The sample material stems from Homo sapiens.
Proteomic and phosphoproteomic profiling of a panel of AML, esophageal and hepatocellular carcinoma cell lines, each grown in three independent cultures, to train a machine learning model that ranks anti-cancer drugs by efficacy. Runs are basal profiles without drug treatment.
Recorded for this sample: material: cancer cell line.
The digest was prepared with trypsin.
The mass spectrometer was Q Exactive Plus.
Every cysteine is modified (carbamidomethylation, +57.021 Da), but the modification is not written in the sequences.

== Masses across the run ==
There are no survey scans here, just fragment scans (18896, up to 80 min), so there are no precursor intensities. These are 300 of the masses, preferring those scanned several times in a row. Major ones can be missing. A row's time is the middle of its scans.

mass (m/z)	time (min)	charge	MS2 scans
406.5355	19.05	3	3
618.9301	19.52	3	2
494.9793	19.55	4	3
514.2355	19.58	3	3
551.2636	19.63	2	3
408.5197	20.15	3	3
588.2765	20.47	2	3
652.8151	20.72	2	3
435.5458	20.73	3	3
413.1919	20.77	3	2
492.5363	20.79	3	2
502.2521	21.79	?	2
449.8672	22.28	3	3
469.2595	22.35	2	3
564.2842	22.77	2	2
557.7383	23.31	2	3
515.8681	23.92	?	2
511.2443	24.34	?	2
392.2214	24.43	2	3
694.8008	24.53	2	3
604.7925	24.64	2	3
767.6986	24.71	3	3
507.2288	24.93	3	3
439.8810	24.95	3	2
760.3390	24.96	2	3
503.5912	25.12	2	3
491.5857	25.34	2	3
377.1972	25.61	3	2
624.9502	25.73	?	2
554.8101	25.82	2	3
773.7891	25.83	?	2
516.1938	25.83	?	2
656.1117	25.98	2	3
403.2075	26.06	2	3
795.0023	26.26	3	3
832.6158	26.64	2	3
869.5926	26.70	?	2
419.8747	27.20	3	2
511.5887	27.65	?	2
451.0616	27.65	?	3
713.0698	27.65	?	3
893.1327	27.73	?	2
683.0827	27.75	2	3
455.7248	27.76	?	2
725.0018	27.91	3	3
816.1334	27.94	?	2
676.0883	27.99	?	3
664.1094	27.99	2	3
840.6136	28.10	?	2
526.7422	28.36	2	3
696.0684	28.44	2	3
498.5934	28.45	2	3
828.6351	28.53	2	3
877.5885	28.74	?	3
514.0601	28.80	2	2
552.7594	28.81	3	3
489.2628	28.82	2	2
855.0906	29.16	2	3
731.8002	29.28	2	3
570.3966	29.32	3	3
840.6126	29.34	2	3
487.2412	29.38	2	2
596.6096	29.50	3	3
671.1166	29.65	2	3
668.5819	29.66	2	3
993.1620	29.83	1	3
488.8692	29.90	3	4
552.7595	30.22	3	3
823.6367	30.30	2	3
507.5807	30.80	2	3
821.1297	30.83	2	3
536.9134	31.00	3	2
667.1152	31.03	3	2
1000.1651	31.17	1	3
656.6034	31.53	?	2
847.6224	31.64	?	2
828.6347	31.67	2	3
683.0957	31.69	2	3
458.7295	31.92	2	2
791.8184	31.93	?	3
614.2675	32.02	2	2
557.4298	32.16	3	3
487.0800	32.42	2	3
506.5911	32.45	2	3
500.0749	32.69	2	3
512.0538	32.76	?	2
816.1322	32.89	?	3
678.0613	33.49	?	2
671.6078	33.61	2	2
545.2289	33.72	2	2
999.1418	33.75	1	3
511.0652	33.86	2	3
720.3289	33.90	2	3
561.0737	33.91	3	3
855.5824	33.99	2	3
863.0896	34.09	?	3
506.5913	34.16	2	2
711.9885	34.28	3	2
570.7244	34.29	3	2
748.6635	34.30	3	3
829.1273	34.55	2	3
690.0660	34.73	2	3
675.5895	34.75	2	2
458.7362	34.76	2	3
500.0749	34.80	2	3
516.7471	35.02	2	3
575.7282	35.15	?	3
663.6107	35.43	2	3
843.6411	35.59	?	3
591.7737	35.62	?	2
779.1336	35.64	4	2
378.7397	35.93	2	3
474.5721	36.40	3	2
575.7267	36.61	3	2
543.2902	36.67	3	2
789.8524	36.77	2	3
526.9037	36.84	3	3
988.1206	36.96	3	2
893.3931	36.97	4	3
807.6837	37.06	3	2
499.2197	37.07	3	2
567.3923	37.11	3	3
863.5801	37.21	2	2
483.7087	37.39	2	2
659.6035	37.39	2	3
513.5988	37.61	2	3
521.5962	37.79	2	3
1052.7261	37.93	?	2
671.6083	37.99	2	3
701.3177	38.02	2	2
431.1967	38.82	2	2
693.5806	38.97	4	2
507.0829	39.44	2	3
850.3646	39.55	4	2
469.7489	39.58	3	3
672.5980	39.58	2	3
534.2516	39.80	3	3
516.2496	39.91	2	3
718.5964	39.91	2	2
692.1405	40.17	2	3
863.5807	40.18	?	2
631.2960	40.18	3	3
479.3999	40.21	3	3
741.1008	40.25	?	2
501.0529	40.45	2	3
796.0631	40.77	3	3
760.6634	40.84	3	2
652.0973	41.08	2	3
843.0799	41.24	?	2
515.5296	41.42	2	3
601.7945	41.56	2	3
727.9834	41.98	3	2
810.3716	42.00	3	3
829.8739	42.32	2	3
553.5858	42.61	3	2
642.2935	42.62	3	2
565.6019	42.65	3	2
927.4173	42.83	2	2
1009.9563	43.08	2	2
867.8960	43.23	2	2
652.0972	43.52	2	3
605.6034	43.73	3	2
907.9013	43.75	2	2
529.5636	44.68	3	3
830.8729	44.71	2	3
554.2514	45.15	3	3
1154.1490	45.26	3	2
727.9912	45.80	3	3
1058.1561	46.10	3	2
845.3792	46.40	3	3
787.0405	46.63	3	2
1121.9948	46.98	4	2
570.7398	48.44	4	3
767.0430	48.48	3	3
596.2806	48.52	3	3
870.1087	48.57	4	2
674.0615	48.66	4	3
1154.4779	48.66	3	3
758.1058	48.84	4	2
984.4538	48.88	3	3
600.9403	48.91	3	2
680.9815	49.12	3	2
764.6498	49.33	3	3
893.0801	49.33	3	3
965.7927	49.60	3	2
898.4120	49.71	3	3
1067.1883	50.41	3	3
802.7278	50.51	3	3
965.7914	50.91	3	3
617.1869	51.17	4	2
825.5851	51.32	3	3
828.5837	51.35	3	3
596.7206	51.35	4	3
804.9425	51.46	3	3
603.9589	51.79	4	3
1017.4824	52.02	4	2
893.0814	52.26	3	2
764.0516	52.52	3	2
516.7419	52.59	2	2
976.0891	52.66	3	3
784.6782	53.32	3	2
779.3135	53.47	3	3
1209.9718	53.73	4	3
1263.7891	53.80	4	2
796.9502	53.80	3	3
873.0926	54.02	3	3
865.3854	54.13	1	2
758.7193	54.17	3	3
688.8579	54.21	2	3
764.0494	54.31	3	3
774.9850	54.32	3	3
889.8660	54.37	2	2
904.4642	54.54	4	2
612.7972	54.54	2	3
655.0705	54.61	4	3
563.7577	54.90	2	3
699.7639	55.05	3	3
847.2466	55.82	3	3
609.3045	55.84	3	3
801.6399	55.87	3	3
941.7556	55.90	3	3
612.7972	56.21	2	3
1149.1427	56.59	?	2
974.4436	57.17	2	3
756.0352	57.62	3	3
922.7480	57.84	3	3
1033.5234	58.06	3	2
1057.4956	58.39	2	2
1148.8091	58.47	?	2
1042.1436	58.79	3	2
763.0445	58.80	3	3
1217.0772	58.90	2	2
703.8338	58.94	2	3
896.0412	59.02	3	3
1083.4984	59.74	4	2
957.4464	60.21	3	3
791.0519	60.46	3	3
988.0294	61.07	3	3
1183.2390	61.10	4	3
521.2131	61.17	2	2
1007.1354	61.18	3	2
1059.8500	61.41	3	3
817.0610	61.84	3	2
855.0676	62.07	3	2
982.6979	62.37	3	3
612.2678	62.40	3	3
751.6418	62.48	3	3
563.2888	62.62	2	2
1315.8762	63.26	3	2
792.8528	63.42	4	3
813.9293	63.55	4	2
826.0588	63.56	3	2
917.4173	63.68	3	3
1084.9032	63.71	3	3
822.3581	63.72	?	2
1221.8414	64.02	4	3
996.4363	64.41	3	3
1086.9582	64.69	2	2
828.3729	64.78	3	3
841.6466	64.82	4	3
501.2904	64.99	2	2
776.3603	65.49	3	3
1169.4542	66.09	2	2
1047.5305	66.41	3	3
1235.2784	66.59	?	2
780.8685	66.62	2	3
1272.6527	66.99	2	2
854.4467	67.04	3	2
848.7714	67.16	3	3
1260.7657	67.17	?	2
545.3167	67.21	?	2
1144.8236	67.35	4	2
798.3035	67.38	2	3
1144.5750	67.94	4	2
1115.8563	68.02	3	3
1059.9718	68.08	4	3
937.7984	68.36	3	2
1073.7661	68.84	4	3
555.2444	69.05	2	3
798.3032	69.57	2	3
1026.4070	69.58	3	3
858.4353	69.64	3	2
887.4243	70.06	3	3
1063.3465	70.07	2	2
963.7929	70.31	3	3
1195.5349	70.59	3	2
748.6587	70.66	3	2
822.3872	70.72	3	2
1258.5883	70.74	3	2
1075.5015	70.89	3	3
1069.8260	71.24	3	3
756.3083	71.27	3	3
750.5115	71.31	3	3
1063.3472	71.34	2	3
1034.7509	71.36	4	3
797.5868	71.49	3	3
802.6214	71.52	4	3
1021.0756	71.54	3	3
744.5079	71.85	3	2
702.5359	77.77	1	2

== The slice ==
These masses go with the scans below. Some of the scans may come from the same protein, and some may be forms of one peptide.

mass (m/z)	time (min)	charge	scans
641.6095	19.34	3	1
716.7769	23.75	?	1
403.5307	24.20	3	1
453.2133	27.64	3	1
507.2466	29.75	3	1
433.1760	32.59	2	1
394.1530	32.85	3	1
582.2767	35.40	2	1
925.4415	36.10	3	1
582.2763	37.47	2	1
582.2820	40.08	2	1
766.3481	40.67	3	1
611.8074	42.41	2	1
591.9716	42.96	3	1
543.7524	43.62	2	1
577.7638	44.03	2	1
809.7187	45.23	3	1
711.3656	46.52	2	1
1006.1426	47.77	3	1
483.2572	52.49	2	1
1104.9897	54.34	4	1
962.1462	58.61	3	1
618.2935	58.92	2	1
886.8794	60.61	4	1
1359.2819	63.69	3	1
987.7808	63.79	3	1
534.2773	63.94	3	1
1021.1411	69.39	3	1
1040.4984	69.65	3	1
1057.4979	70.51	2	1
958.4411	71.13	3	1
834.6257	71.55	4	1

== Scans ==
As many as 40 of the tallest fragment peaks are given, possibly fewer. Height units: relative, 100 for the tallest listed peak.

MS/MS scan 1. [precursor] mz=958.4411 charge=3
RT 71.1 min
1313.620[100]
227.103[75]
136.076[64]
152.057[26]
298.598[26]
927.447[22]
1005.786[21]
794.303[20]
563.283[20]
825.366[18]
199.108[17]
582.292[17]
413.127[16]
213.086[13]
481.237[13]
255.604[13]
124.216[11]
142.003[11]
Best hit: QLAYSTVGT[Phospho]PDYIAPEVFMQTGYNK [30%] or QLAYSTVGTPDY[Phospho]IAPEVFMQTGYNK [15%] or QLAY[Phospho]STVGTPDYIAPEVFMQTGYNK [5%] or QLAYST[Phospho]VGTPDYIAPEVFMQTGYNK [5%]
Too few site-determining ions to place the modification firmly.
From: Serine/threonine-protein kinase 38-like (STK38L, Q9Y2H1), if the peptide is right
Ions assigned, assuming the first: 481.237 -> y4; 582.292 -> y5; 1313.620 -> y11; 563.283 -> b5; 199.108 -> internal PE-CO; 213.086 -> internal PD; 227.103 -> internal PE; 136.076 -> Imm-Y

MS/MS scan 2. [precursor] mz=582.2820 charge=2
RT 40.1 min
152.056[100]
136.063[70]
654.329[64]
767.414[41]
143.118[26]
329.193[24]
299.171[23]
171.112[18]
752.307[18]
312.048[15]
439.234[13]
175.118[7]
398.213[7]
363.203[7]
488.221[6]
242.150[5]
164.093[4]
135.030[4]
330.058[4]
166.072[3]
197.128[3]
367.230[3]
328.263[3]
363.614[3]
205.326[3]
Best hit: GLQLGAQS[Phospho]PGR [99%]
From: Zinc finger protein 687 (ZNF687, Q8N1G0)
Ions assigned: 175.118 -> y1; 329.193 -> y3; 752.307 -> y7; 171.112 -> b2; 299.171 -> b3; 398.213 -> y4-H3PO4; 654.329 -> y7-H3PO4; 767.414 -> y8-H3PO4; 488.221 -> y9-H2O++; 143.118 -> a2; 242.150 -> internal LQ

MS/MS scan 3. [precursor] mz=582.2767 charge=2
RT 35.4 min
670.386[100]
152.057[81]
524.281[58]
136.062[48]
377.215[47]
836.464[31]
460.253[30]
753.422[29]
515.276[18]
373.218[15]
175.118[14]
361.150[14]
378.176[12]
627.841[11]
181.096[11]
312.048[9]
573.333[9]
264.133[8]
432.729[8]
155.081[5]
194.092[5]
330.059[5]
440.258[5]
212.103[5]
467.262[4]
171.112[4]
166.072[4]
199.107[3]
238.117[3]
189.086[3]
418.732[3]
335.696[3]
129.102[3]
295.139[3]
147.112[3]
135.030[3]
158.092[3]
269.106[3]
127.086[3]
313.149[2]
Best hit: GGPTT[Phospho]PLSPTR [99%]
From: Lamin-B1 (LMNB1, P20700)
Ions assigned: 175.118 -> y1; 373.218 -> y3; 460.253 -> y4; 573.333 -> y5; 670.386 -> y6; 335.696 -> y6++; 212.103 -> b3; 313.149 -> b4; 158.092 -> y1-NH3; 753.422 -> y7-H3PO4; 377.215 -> y7-H3PO4++; 194.092 -> b3-H2O; 295.139 -> b4-H2O; 127.086 -> internal GP-CO; 155.081 -> internal GP; 171.112 -> internal PT-CO; 181.096 -> internal PT-H2O; 199.107 -> internal PT

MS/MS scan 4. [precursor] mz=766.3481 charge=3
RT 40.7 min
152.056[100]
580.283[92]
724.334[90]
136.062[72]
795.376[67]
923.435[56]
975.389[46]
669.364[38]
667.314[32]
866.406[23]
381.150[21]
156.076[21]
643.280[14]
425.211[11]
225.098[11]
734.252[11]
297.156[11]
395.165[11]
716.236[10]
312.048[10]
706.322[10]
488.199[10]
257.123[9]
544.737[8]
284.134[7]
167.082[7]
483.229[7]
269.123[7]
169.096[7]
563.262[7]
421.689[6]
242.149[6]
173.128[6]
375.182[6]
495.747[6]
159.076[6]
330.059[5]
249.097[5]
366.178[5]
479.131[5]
Best hit: SHSS[Phospho]PASLQLGTGAGAAGSPAQQH [75%] or SHS[Phospho]SPASLQLGTGAGAAGSPAQQH [20%]
Too few site-determining ions to place the modification firmly.
From: WW domain-containing transcription regulator protein 1 (WWTR1, Q9GZV5)
Ions assigned, assuming the first: 156.076 -> y1; 284.134 -> y2; 483.229 -> y4; 580.283 -> y5; 667.314 -> y6; 724.334 -> y7; 795.376 -> y8; 866.406 -> y9; 923.435 -> y10; 225.098 -> b2; 479.131 -> b4; 734.252 -> b7; 975.389 -> b9; 488.199 -> b9++; 544.737 -> b10++; 395.165 -> y3-NH3; 563.262 -> y5-NH3; 706.322 -> y7-H2O; 381.150 -> b4-H3PO4; 716.236 -> b7-H2O; 375.182 -> b8-H3PO4++; 495.747 -> b10-H3PO4++; 643.280 -> b13-H2O++; 159.076 -> internal AS; 169.096 -> internal PA; 242.149 -> internal LQ; 257.123 -> internal QQ; 297.156 -> internal PAQ; 425.211 -> internal PAQQ

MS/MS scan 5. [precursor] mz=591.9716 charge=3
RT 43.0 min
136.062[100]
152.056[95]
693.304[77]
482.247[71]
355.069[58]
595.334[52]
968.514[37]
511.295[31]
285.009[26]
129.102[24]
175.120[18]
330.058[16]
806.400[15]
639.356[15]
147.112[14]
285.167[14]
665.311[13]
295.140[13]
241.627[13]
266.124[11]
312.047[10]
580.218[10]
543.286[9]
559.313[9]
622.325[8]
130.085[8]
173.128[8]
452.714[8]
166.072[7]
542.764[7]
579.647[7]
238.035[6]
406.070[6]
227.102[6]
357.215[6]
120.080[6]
Best hit: RQS[Phospho]QLIDTLQHQVK [99%]
From: Uveal autoantigen with coiled-coil domains and ankyrin repeats (UACA, Q9BZF9)
Ions assigned: 147.112 -> y1; 511.295 -> y4; 639.356 -> y5; 968.514 -> y8; 285.167 -> b2; 580.218 -> b4; 693.304 -> b5; 806.400 -> b6; 129.102 -> y1-H2O; 130.085 -> y1-NH3; 357.215 -> y3-NH3; 622.325 -> y5-NH3; 482.247 -> b4-H3PO4; 241.627 -> b4-H3PO4++; 595.334 -> b5-H3PO4; 665.311 -> a5; 559.313 -> precursor-H3PO4+++; 266.124 -> internal QH

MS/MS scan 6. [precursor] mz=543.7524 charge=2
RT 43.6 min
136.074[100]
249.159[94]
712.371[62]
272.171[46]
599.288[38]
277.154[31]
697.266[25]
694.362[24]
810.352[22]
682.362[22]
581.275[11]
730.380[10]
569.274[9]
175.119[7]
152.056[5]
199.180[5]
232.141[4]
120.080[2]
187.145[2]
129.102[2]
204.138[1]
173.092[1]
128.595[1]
Best hit: YLLGNSS[Phospho]PR [90%] or YLLGNS[Phospho]SPR [5%]
Too few site-determining ions to place the modification firmly.
From: Prelamin-A/C (LMNA, P02545)
Ions assigned, assuming the first: 175.119 -> y1; 272.171 -> y2; 697.266 -> y6; 810.352 -> y7; 277.154 -> b2; 599.288 -> y6-H3PO4; 712.371 -> y7-H3PO4; 249.159 -> a2; 136.074 -> Imm-Y

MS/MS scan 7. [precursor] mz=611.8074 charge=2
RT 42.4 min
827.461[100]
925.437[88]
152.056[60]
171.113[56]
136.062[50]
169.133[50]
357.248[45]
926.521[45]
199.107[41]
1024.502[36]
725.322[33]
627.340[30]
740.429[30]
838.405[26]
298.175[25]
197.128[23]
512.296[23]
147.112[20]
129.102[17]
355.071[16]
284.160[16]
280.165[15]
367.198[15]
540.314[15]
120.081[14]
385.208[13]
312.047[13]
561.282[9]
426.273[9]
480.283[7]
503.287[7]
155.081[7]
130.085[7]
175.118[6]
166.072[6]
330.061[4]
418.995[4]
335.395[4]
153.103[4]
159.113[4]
Best hit: TPVSLSNS[Phospho]PIK [99%]
From: Transcriptional regulator ATRX (ATRX, P46100)
Ions assigned: 147.112 -> y1; 357.248 -> y3; 725.322 -> y6; 838.405 -> y7; 925.437 -> y8; 1024.502 -> y9; 561.282 -> y10++; 199.107 -> b2; 298.175 -> b3; 385.208 -> b4; 129.102 -> y1-H2O; 130.085 -> y1-NH3; 426.273 -> y4-H3PO4; 540.314 -> y5-H3PO4; 627.340 -> y6-H3PO4; 740.429 -> y7-H3PO4; 827.461 -> y8-H3PO4; 926.521 -> y9-H3PO4; 512.296 -> y10-H3PO4++; 280.165 -> b3-H2O; 367.198 -> b4-H2O; 480.283 -> b5-H2O; 171.113 -> a2; 169.133 -> internal PV-CO; 197.128 -> internal PV; 284.160 -> internal PVS

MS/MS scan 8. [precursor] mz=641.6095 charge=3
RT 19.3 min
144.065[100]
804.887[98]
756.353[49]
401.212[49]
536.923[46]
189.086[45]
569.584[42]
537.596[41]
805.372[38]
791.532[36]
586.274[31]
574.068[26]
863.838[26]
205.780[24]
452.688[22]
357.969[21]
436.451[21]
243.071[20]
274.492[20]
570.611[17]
Best hit: not identified

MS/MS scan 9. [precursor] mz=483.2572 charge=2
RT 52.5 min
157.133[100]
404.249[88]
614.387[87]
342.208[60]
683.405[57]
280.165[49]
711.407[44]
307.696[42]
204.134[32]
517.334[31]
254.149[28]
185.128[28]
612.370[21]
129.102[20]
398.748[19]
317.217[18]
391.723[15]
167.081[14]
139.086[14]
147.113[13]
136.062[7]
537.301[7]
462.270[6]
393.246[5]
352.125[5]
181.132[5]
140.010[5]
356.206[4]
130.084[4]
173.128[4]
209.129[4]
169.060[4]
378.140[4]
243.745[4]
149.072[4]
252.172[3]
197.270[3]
Best hit: ALS[Phospho]PLSLGK [99%]
From: Centromere protein F (CENPF, P49454)
Ions assigned: 147.113 -> y1; 204.134 -> y2; 317.217 -> y3; 404.249 -> y4; 517.334 -> y5; 614.387 -> y6; 307.696 -> y6++; 185.128 -> b2; 352.125 -> b3; 129.102 -> y1-H2O; 130.084 -> y1-NH3; 683.405 -> y7-H3PO4; 342.208 -> y7-H3PO4++; 398.748 -> y8-H3PO4++; 254.149 -> b3-H3PO4; 157.133 -> a2; 378.140 -> internal LS[Phospho]P

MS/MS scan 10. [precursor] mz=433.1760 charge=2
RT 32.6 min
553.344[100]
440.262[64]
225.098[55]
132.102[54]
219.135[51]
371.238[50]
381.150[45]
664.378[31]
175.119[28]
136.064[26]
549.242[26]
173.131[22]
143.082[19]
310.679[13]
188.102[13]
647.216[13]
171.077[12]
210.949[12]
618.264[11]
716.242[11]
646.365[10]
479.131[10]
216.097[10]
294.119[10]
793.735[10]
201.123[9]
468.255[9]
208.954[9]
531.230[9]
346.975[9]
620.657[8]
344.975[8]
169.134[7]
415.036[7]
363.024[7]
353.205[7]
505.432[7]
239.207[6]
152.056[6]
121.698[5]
Best hit: SHSS[Phospho]PASL [55%] or SHS[Phospho]SPASL [40%]
Too few site-determining ions to place the modification firmly.
From: WW domain-containing transcription regulator protein 1 (WWTR1, Q9GZV5)
Ions assigned, assuming the first: 132.102 -> y1; 219.135 -> y2; 225.098 -> b2; 479.131 -> b4; 647.216 -> b6; 201.123 -> y2-H2O; 294.119 -> b3-H2O; 381.150 -> b4-H3PO4; 549.242 -> b6-H3PO4; 716.242 -> b7-H2O

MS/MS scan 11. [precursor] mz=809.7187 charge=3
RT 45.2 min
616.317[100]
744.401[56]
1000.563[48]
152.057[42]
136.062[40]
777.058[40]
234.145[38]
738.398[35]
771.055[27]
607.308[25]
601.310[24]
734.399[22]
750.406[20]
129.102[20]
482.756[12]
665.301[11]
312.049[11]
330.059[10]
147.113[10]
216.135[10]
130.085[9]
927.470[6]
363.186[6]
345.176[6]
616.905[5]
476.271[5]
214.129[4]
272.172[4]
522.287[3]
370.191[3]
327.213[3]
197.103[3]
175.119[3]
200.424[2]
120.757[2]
Best hit: GRLPNNSS[Phospho]RPST[Phospho]PTINVLESK [30%] or GRLPNNS[Phospho]SRPST[Phospho]PTINVLESK [25%] or GRLPNNSS[Phospho]RPS[Phospho]TPTINVLESK [15%] or GRLPNNS[Phospho]SRPS[Phospho]TPTINVLESK [10%]
Too few site-determining ions to place the modification firmly.
From: Histone-lysine N-methyltransferase EZH2 (EZH2, Q15910)
Ions assigned, assuming the first: 147.113 -> y1; 234.145 -> y2; 363.186 -> y3; 476.271 -> y4; 1000.563 -> y9; 214.129 -> b2; 327.213 -> b3; 370.191 -> b7++; 129.102 -> y1-H2O; 130.085 -> y1-NH3; 216.135 -> y2-H2O; 345.176 -> y3-H2O; 197.103 -> b2-NH3; 482.756 -> b9-H3PO4++; 665.301 -> b12-H3PO4++; 777.058 -> precursor-H3PO4+++

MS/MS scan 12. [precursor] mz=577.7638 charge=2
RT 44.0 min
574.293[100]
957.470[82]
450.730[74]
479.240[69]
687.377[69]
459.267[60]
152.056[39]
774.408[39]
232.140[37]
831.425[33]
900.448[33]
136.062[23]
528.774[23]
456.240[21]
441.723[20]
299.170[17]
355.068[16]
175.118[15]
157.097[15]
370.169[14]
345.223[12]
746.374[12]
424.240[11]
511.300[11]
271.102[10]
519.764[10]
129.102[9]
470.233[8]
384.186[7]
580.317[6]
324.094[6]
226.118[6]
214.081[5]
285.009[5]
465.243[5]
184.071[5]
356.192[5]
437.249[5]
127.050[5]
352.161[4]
Best hit: VGS[Phospho]GSLDNLGR [99%]
From: Liprin-alpha-1 (PPFIA1, Q13136)
Ions assigned: 175.118 -> y1; 232.140 -> y2; 345.223 -> y3; 459.267 -> y4; 574.293 -> y5; 687.377 -> y6; 774.408 -> y7; 831.425 -> y8; 157.097 -> b2; 324.094 -> b3; 900.448 -> y9-H3PO4; 450.730 -> y9-H3PO4++; 957.470 -> y10-H3PO4; 479.240 -> y10-H3PO4++; 226.118 -> b3-H3PO4; 370.169 -> b5-H3PO4; 129.102 -> a2; 528.774 -> precursor-H3PO4++; 456.240 -> internal LDNL

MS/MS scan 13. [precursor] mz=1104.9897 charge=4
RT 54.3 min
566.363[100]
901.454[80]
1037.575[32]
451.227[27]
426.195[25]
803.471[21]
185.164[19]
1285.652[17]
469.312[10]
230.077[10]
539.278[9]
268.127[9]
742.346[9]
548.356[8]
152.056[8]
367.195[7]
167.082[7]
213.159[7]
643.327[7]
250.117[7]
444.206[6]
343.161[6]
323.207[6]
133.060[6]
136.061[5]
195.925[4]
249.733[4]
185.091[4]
Best hit: VLPS[Phospho]ISLS[Phospho]PGPQPPKS[Phospho]PGPHSEEEDEAEPSTVPGT[Phospho]PPPKK [15%] or VLPSIS[Phospho]LS[Phospho]PGPQPPKS[Phospho]PGPHSEEEDEAEPSTVPGT[Phospho]PPPKK [10%] or VLPSISLS[Phospho]PGPQPPKS[Phospho]PGPHS[Phospho]EEEDEAEPSTVPGT[Phospho]PPPKK [10%]
Too few site-determining ions to place the modification firmly.
From: Cell cycle checkpoint control protein RAD9A (RAD9A, Q99638), if the peptide is right
Ions assigned, assuming the first: 469.312 -> y4; 566.363 -> y5; 901.454 -> y8; 451.227 -> y8++; 1285.652 -> y12; 643.327 -> y12++; 213.159 -> b2; 803.471 -> y8-H3PO4; 185.164 -> a2; 167.082 -> internal PS-H2O; 185.091 -> internal PS; 323.207 -> internal PPK; 539.278 -> internal PSTVPG

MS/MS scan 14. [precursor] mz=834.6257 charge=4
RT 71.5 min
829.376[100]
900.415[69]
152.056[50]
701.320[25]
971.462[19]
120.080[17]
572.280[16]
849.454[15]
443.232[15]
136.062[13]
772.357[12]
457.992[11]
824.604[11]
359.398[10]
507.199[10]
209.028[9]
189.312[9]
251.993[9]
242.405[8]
Best hit: DSLGDFIEHYAQLGPSS[Phospho]PEQLAAGAEEGGGPR [35%] or DS[Phospho]LGDFIEHYAQLGPSSPEQLAAGAEEGGGPR [10%] or DSLGDFIEHYAQLGPS[Phospho]SPEQLAAGAEEGGGPR [10%]
Too few site-determining ions to place the modification firmly.
From: Transcriptional regulator protein Pur-beta (PURB, Q96QR8), if the peptide is right
Ions assigned, assuming the first: 443.232 -> y5; 572.280 -> y6; 701.320 -> y7; 772.357 -> y8; 829.376 -> y9; 900.415 -> y10; 971.462 -> y11; 120.080 -> Imm-F

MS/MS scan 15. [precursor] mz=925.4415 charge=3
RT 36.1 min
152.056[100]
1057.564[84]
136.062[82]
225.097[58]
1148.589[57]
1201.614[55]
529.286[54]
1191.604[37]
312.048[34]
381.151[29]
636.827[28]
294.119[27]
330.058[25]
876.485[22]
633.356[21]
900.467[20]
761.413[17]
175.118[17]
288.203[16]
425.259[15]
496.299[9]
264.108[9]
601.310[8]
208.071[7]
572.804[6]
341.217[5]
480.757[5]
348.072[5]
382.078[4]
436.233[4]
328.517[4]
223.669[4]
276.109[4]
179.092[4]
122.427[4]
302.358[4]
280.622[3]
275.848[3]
Best hit: SHSS[Phospho]PASLQLGTGAGAAGSPAQQHAHLR [75%] or SHS[Phospho]SPASLQLGTGAGAAGSPAQQHAHLR [20%]
Too few site-determining ions to place the modification firmly.
From: WW domain-containing transcription regulator protein 1 (WWTR1, Q9GZV5)
Ions assigned, assuming the first: 175.118 -> y1; 288.203 -> y2; 425.259 -> y3; 496.299 -> y4; 633.356 -> y5; 761.413 -> y6; 480.757 -> y8++; 1057.564 -> y9; 529.286 -> y9++; 572.804 -> y10++; 1201.614 -> y11; 601.310 -> y11++; 636.827 -> y12++; 900.467 -> y19++; 1148.589 -> y24++; 225.097 -> b2; 294.119 -> b3-H2O; 381.151 -> b4-H3PO4

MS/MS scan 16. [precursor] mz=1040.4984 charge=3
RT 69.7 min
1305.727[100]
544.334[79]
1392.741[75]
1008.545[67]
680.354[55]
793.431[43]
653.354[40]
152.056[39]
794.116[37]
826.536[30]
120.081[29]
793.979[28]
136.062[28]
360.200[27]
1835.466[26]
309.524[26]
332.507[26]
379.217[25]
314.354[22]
Best hit: FNGS[Phospho]TEALDKLDADAVSPTVSQLSAVFEK [35%] or FNGST[Phospho]EALDKLDADAVSPTVSQLSAVFEK [20%]
Too few site-determining ions to place the modification firmly.
From: Neurabin-2 (PPP1R9B, Q96SB3), if the peptide is right
Ions assigned, assuming the first: 680.354 -> y6; 793.431 -> y7; 1008.545 -> y9; 1305.727 -> y12; 653.354 -> y12++; 1392.741 -> y13; 120.081 -> Imm-F

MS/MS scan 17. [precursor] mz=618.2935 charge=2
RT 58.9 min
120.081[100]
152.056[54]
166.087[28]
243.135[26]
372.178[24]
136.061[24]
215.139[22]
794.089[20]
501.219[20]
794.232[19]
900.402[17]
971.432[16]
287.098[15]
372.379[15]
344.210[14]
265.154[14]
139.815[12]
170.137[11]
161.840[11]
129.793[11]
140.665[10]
Best hit: IEEELGDNAVF [99%]
From: Enolase 1 (ENO1, P00924, Saccharomyces cerevisiae), a common contaminant
Ions assigned: 166.087 -> y1; 265.154 -> y2; 243.135 -> b2; 372.178 -> b3; 501.219 -> b4; 900.402 -> b8; 971.432 -> b9; 215.139 -> a2; 287.098 -> internal GDN; 120.081 -> Imm-F

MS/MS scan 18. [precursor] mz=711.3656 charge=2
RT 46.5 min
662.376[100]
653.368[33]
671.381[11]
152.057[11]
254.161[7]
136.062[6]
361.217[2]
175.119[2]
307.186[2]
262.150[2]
Best hit: RPLSQAT[Phospho]GAVVSR [55%] or RPLSQATGAVVS[Phospho]R [20%]
Too few site-determining ions to place the modification firmly.
From: SH2 domain-containing protein 3A (SH2D3A, Q9BRG2), if the peptide is right
Ions assigned, assuming the first: 175.119 -> y1; 262.150 -> y2; 361.217 -> y3; 254.161 -> b2; 653.368 -> b6; 671.381 -> y7-H3PO4; 662.376 -> precursor-H3PO4++

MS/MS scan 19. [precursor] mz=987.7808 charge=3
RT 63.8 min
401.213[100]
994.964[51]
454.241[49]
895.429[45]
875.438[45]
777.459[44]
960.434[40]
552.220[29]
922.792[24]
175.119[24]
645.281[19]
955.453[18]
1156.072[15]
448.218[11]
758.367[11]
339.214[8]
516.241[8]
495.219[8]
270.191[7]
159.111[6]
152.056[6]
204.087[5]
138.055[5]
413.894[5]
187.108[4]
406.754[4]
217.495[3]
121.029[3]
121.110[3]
Best hit: RLS[Phospho]DPLLPS[Phospho]PEDETGSLVHLEDPER [50%] or RLS[Phospho]DPLLPSPEDETGS[Phospho]LVHLEDPER [25%] or RLS[Phospho]DPLLPSPEDET[Phospho]GSLVHLEDPER [15%]
Too few site-determining ions to place the modification firmly.
From: Protein phosphatase Slingshot homolog 1 (SSH1, Q8WYL5)
Ions assigned, assuming the first: 175.119 -> y1; 401.213 -> y3; 516.241 -> y4; 645.281 -> y5; 758.367 -> y6; 895.429 -> y7; 448.218 -> y7++; 270.191 -> b2; 552.220 -> b4; 875.438 -> b7; 994.964 -> y18-H3PO4++; 339.214 -> b3-H3PO4; 454.241 -> b4-H3PO4; 777.459 -> b7-H3PO4; 955.453 -> b8-NH3; 495.219 -> internal HLED

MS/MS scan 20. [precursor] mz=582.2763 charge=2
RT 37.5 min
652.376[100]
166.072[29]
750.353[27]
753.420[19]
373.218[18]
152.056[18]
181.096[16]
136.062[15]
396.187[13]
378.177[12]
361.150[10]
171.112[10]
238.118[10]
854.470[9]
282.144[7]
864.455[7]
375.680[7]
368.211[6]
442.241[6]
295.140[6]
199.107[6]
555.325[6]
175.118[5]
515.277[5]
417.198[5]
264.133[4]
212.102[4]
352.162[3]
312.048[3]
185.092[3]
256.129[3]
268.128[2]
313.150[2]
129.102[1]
Same precursor as scan 3, but 2 min later. A modification may sit on another residue here, which would move the fragments between the two sites. The peaks in common include that scan's b3, b4, y1 and y3.
Best hit: GGPTTPLS[Phospho]PTR [99%]
From: Lamin-B1 (LMNB1, P20700)
Ions assigned: 175.118 -> y1; 373.218 -> y3; 750.353 -> y6; 375.680 -> y6++; 212.102 -> b3; 313.150 -> b4; 442.241 -> y4-H3PO4; 555.325 -> y5-H3PO4; 652.376 -> y6-H3PO4; 753.420 -> y7-H3PO4; 417.198 -> y7-H2O++; 854.470 -> y8-H3PO4; 295.140 -> b4-H2O; 396.187 -> b5-H2O; 171.112 -> internal PT-CO; 181.096 -> internal PT-H2O; 199.107 -> internal PT; 238.118 -> internal GPT-H2O; 256.129 -> internal GPT

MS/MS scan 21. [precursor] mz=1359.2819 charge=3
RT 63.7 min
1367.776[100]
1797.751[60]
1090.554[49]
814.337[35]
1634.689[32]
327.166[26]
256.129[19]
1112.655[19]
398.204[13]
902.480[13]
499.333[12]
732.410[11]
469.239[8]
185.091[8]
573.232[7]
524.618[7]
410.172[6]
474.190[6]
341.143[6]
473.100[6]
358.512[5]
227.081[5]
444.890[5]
Best hit: RTFQQIQEEEDDDYPGSYS[Phospho]PQDPSAGPLLTEELIK [40%] or RTFQQIQEEEDDDYPGS[Phospho]YSPQDPSAGPLLTEELIK [10%] or RTFQQIQEEEDDDYPGSY[Phospho]SPQDPSAGPLLTEELIK [5%]
Too few site-determining ions to place the modification firmly.
From: Regulation of nuclear pre-mRNA domain-containing protein 1B (RPRD1B, Q9NQG5), if the peptide is right
Ions assigned, assuming the first: 732.410 -> y6; 1112.655 -> y10; 1367.776 -> y13; 902.480 -> b7; 1634.689 -> b13; 1797.751 -> b14; 185.091 -> internal PS; 256.129 -> internal PSA; 341.143 -> internal PQD

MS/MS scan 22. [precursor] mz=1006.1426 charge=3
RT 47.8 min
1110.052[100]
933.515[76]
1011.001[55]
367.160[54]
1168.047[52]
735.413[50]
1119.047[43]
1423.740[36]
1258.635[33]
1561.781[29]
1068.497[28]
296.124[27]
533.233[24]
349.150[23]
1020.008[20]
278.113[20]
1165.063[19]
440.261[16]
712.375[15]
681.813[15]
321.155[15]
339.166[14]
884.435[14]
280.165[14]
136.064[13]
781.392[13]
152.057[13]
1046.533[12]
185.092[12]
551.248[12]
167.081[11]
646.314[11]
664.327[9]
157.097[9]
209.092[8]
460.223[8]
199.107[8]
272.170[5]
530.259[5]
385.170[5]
Best hit: EPSAPSIPTPAYQSS[Phospho]PAGGHAPTPPTPAPR [75%] or EPSAPSIPTPAYQS[Phospho]SPAGGHAPTPPTPAPR [10%]
Too few site-determining ions to place the modification firmly.
From: Programmed cell death 6-interacting protein (PDCD6IP, Q8WUM4)
Ions assigned, assuming the first: 272.170 -> y2; 440.261 -> y4; 735.413 -> y7; 933.515 -> y9; 1423.740 -> y15; 712.375 -> y15++; 1168.047 -> y23++; 385.170 -> b4; 1020.008 -> y21-H3PO4++; 1119.047 -> y23-H3PO4++; 209.092 -> b2-H2O; 296.124 -> b3-H2O; 367.160 -> b4-H2O; 551.248 -> b6-H2O; 664.327 -> b7-H2O; 199.107 -> a2; 157.097 -> internal PS-CO; 167.081 -> internal PS-H2O; 185.092 -> internal PS; 530.259 -> internal PTPAY

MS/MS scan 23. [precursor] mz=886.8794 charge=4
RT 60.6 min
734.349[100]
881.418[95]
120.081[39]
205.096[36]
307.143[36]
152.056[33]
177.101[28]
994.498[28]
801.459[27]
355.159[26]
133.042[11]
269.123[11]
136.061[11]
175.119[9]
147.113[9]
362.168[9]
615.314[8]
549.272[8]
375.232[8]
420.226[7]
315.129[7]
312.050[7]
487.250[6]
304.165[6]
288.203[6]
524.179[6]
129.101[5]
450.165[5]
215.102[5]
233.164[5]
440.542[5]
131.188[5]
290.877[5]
Best hit: GFVPAGES[Phospho]SSEAGGENYKDADECLLFGQEICK [30%] or GFVPAGESS[Phospho]SEAGGENYKDADECLLFGQEICK [25%] or GFVPAGESSS[Phospho]EAGGENYKDADECLLFGQEICK [25%] or GFVPAGESSSEAGGENY[Phospho]KDADECLLFGQEICK [5%]
Too few site-determining ions to place the modification firmly.
From: Latent-transforming growth factor beta-binding protein 1 (LTBP1, Q14766)
Ions assigned, assuming the first: 147.113 -> y1; 307.143 -> y2; 420.226 -> y3; 549.272 -> y4; 734.349 -> y6; 881.418 -> y7; 994.498 -> y8; 205.096 -> b2; 304.165 -> b3; 129.101 -> y1-H2O; 177.101 -> a2; 315.129 -> internal GQE; 355.159 -> internal PAGE; 120.081 -> Imm-F; 133.042 -> Imm-C(cam)

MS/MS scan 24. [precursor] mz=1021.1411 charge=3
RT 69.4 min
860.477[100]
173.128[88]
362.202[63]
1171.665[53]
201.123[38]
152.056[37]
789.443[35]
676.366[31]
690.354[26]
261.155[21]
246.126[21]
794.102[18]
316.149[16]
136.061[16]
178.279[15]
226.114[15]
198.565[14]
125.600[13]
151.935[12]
Best hit: SIDSDSLGMECIISGSAS[Phospho]PTLAINTVTNK [55%] or SIDSDSLGMECIISGS[Phospho]ASPTLAINTVTNK [10%] or SIDSDSLGMECIIS[Phospho]GSASPTLAINTVTNK [10%] or SIDSDS[Phospho]LGMECIISGSASPTLAINTVTNK [5%]
Too few site-determining ions to place the modification firmly.
From: Forkhead box protein J3 (FOXJ3, Q9UPW0)
Ions assigned, assuming the first: 261.155 -> y2; 362.202 -> y3; 676.366 -> y6; 789.443 -> y7; 860.477 -> y8; 1171.665 -> y11; 201.123 -> b2; 316.149 -> b3; 173.128 -> a2

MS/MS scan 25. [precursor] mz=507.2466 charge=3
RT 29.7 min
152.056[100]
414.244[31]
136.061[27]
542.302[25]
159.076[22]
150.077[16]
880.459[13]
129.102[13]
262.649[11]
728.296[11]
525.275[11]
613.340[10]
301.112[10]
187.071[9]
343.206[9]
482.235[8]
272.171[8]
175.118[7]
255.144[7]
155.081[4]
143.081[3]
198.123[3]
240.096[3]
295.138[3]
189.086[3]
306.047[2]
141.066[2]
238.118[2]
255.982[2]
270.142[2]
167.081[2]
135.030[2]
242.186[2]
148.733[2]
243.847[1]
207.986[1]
Best hit: DANIKS[Phospho]PTAQAAPR [95%]
From: Isoform 2 of KH domain-containing RNA-binding protein QKI (QKI, Q96PU8-3) (or a close relative)
Ions assigned: 175.118 -> y1; 272.171 -> y2; 343.206 -> y3; 414.244 -> y4; 613.340 -> y6; 187.071 -> b2; 301.112 -> b3; 255.144 -> y2-NH3; 159.076 -> a2; 143.081 -> internal AA; 242.186 -> internal IK; 270.142 -> internal PTA

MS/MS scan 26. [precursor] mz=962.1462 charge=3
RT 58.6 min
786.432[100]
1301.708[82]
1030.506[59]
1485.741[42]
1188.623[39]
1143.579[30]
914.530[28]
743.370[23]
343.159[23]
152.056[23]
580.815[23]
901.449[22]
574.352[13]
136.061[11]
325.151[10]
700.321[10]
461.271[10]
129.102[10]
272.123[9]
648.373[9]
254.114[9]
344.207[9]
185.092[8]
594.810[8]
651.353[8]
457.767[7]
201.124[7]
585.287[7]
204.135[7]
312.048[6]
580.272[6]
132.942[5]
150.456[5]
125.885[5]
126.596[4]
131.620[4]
Best hit: KKYDLES[Phospho]ASAILPSSAIEDPDLGSLGK [45%] or KKYDLESAS[Phospho]AILPSSAIEDPDLGSLGK [40%]
Too few site-determining ions to place the modification firmly.
From: Rab11 family-interacting protein 5 (RAB11FIP5, Q9BXF6)
Ions assigned, assuming the first: 204.135 -> y2; 461.271 -> y5; 574.352 -> y6; 786.432 -> y8; 901.449 -> y9; 1030.506 -> y10; 1143.579 -> y11; 1485.741 -> y15; 743.370 -> y15++; 129.102 -> b2++; 648.373 -> b5; 1188.623 -> b11-H3PO4; 594.810 -> b11-H3PO4++; 1301.708 -> b12-H3PO4; 651.353 -> b12-H3PO4++; 185.092 -> internal PS; 201.124 -> internal SL; 254.114 -> internal PSS-H2O; 272.123 -> internal PSS; 343.159 -> internal PSSA; 585.287 -> internal PSSAIE

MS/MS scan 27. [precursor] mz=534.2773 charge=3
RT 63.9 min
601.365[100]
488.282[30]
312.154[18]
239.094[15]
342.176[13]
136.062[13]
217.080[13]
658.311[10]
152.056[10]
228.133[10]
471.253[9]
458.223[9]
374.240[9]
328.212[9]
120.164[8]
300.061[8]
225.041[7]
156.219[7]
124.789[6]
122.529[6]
Best hit: DTLQEANDILNNLK [90%]
From: Laminin subunit gamma-1 (LAMC1, P11047)
Ions assigned: 374.240 -> y3; 488.282 -> y4; 601.365 -> y5; 217.080 -> b2; 458.223 -> b4; 658.311 -> b6; 471.253 -> y4-NH3; 312.154 -> b3-H2O; 228.133 -> internal LN; 342.176 -> internal LNN

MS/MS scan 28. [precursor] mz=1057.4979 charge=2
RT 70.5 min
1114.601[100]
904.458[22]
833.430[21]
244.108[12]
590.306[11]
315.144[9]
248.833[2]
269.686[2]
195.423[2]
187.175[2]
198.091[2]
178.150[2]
Best hit: GWAFGSNS[Phospho]LPIAGSVGMGVAR [50%] or GWAFGS[Phospho]NSLPIAGSVGMGVAR [40%]
Too few site-determining ions to place the modification firmly.
From: Protein Smaug homolog 2 (SAMD4B, Q5PRF9)
Ions assigned, assuming the first: 590.306 -> y6; 833.430 -> y9; 904.458 -> y10; 1114.601 -> y12; 244.108 -> b2; 315.144 -> b3

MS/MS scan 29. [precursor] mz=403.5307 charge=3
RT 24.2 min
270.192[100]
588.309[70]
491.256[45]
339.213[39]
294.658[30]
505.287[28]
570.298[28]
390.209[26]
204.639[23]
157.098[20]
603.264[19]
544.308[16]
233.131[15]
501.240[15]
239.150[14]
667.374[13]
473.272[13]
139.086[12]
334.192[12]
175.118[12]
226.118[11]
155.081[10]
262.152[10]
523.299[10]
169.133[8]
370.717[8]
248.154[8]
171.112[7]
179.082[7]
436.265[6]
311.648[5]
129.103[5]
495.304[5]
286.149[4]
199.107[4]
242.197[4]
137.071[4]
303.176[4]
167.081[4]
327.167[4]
Best hit: RLS[Phospho]PSPTSQR [95%]
From: Prelamin-A/C (LMNA, P02545)
Ions assigned: 175.118 -> y1; 303.176 -> y2; 390.209 -> y3; 491.256 -> y4; 588.309 -> y5; 294.658 -> y5++; 270.192 -> b2; 286.149 -> y2-NH3; 570.298 -> y5-H2O; 339.213 -> b3-H3PO4; 436.265 -> b4-H3PO4; 523.299 -> b5-H3PO4; 603.264 -> b5-H2O; 262.152 -> b5-H3PO4++; 242.197 -> a2; 171.112 -> internal PT-CO; 199.107 -> internal PT

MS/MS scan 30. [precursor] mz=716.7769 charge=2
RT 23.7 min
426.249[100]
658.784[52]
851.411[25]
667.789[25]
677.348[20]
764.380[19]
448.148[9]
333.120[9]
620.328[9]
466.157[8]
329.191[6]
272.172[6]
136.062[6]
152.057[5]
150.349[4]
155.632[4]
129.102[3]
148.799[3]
Best hit: [Gln->pyro-Glu]-QSS[Phospho]TDSSGGHPGPR [35%] or [Gln->pyro-Glu]-QS[Phospho]STDSSGGHPGPR [35%] or [Gln->pyro-Glu]-QSST[Phospho]DSSGGHPGPR [25%]
Too few site-determining ions to place the modification firmly.
From: WW domain-containing transcription regulator protein 1 (WWTR1, Q9GZV5)
Ions assigned, assuming the first: 272.172 -> y2; 329.191 -> y3; 426.249 -> y4; 620.328 -> y6; 677.348 -> y7; 764.380 -> y8; 851.411 -> y9; 667.789 -> precursor-H3PO4++

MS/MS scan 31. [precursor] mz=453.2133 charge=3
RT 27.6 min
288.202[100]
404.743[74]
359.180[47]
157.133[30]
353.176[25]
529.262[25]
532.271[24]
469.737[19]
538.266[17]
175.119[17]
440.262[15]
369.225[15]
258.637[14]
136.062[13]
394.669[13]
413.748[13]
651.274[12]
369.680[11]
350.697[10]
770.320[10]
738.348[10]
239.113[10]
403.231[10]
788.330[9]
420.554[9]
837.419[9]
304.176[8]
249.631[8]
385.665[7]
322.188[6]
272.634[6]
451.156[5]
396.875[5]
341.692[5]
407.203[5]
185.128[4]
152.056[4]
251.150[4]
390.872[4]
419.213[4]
Best hit: ALHTVS[Phospho]HEDIR [99%]
From: Liprin-alpha-1 (PPFIA1, Q13136)
Ions assigned: 175.119 -> y1; 288.202 -> y2; 403.231 -> y3; 532.271 -> y4; 185.128 -> b2; 322.188 -> b3; 738.348 -> y6-H3PO4; 369.680 -> y6-H3PO4++; 837.419 -> y7-H3PO4; 419.213 -> y7-H3PO4++; 469.737 -> y8-H3PO4++; 538.266 -> y9-H3PO4++; 304.176 -> b3-H2O; 157.133 -> a2; 420.554 -> precursor-H3PO4+++; 239.113 -> internal HT; 251.150 -> internal LH

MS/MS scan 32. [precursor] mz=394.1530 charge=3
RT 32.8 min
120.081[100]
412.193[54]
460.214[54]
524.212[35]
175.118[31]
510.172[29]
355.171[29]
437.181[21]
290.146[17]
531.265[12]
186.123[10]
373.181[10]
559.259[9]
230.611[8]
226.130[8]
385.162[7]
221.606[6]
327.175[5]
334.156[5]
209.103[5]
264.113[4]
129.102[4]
Best hit: RS[Phospho]EGFSM[Oxidation]DR [99%]
From: Hepatoma-derived growth factor-related protein 2 (HDGFL2, Q7Z4V5)
Ions assigned: 175.118 -> y1; 290.146 -> y2; 437.181 -> y3; 524.212 -> y4; 510.172 -> b4; 373.181 -> y3-CH4SO; 460.214 -> y4-CH4SO; 226.130 -> b2-H3PO4; 355.171 -> b3-H3PO4; 412.193 -> b4-H3PO4; 559.259 -> b5-H3PO4; 120.081 -> Imm-F

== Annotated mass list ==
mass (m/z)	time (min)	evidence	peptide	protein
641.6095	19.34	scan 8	unassigned	-
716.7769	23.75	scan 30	[Gln->pyro-Glu]-QSS[Phospho]TDSSGGHPGPR (site uncertain)	WWTR1
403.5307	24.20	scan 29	RLS[Phospho]PSPTSQR	LMNA
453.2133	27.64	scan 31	ALHTVS[Phospho]HEDIR	PPFIA1
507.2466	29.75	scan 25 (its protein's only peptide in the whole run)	DANIKS[Phospho]PTAQAAPR	QKI (or a close relative) (rests on one peptide)
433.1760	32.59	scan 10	SHSS[Phospho]PASL (site uncertain)	WWTR1
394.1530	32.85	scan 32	RS[Phospho]EGFSM[Oxidation]DR	HDGFL2
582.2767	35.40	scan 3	GGPTT[Phospho]PLSPTR	LMNB1
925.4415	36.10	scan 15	SHSS[Phospho]PASLQLGTGAGAAGSPAQQHAHLR (site uncertain)	WWTR1
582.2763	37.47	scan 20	GGPTTPLS[Phospho]PTR	LMNB1
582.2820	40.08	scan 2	GLQLGAQS[Phospho]PGR	ZNF687
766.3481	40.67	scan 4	SHSS[Phospho]PASLQLGTGAGAAGSPAQQH (site uncertain)	WWTR1
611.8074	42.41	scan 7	TPVSLSNS[Phospho]PIK	ATRX
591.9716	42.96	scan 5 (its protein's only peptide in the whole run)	RQS[Phospho]QLIDTLQHQVK	UACA (rests on one peptide)
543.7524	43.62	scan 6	YLLGNSS[Phospho]PR (site uncertain)	LMNA
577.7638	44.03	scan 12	VGS[Phospho]GSLDNLGR	PPFIA1
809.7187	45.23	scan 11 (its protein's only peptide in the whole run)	GRLPNNSS[Phospho]RPST[Phospho]PTINVLESK (site uncertain)	EZH2 (rests on one peptide)
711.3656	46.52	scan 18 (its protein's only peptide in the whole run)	RPLSQAT[Phospho]GAVVSR (uncertain)	SH2D3A, if the peptide is right (rests on one peptide)
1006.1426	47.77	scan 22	EPSAPSIPTPAYQSS[Phospho]PAGGHAPTPPTPAPR (site uncertain)	PDCD6IP
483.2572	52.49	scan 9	ALS[Phospho]PLSLGK	CENPF
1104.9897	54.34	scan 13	VLPS[Phospho]ISLS[Phospho]PGPQPPKS[Phospho]PGPHSEEEDEAEPSTVPGT[Phospho]PPPKK (only a guess)	RAD9A, if the peptide is right
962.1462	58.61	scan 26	KKYDLES[Phospho]ASAILPSSAIEDPDLGSLGK (site uncertain)	RAB11FIP5
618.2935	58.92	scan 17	IEEELGDNAVF	ENO1 of Saccharomyces cerevisiae, a contaminant
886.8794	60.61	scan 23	GFVPAGES[Phospho]SSEAGGENYKDADECLLFGQEICK (site uncertain)	LTBP1
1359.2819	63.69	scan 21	RTFQQIQEEEDDDYPGSYS[Phospho]PQDPSAGPLLTEELIK (only a guess)	RPRD1B, if the peptide is right
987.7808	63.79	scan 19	RLS[Phospho]DPLLPS[Phospho]PEDETGSLVHLEDPER (site uncertain)	SSH1
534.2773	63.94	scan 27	DTLQEANDILNNLK	LAMC1
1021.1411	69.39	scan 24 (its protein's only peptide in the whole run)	SIDSDSLGMECIISGSAS[Phospho]PTLAINTVTNK (site uncertain)	FOXJ3 (rests on one peptide)
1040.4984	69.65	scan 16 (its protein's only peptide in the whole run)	FNGS[Phospho]TEALDKLDADAVSPTVSQLSAVFEK (only a guess)	PPP1R9B, if the peptide is right (rests on one peptide)
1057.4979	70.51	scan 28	GWAFGSNS[Phospho]LPIAGSVGMGVAR (site uncertain)	SAMD4B
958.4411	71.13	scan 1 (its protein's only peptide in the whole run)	QLAYSTVGT[Phospho]PDYIAPEVFMQTGYNK (only a guess)	STK38L, if the peptide is right (rests on one peptide)
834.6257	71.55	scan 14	DSLGDFIEHYAQLGPSS[Phospho]PEQLAAGAEEGGGPR (only a guess)	PURB, if the peptide is right

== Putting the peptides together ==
- Scans 4, 10, 15 and 30: 4 peptides of WW domain-containing transcription regulator protein 1 (WWTR1, Q9GZV5). These scans cover residues 64-77 and 87-114 of its 400 residues.
- Scans 6 and 29: 2 peptides of Prelamin-A/C (LMNA, P02545). These scans cover residues 388-397 and 646-654 of its 664 residues.
- Scans 12 and 31: 2 peptides of Liprin-alpha-1 (PPFIA1, Q13136). These scans cover residues 664-674 and 758-768 of its 1202 residues.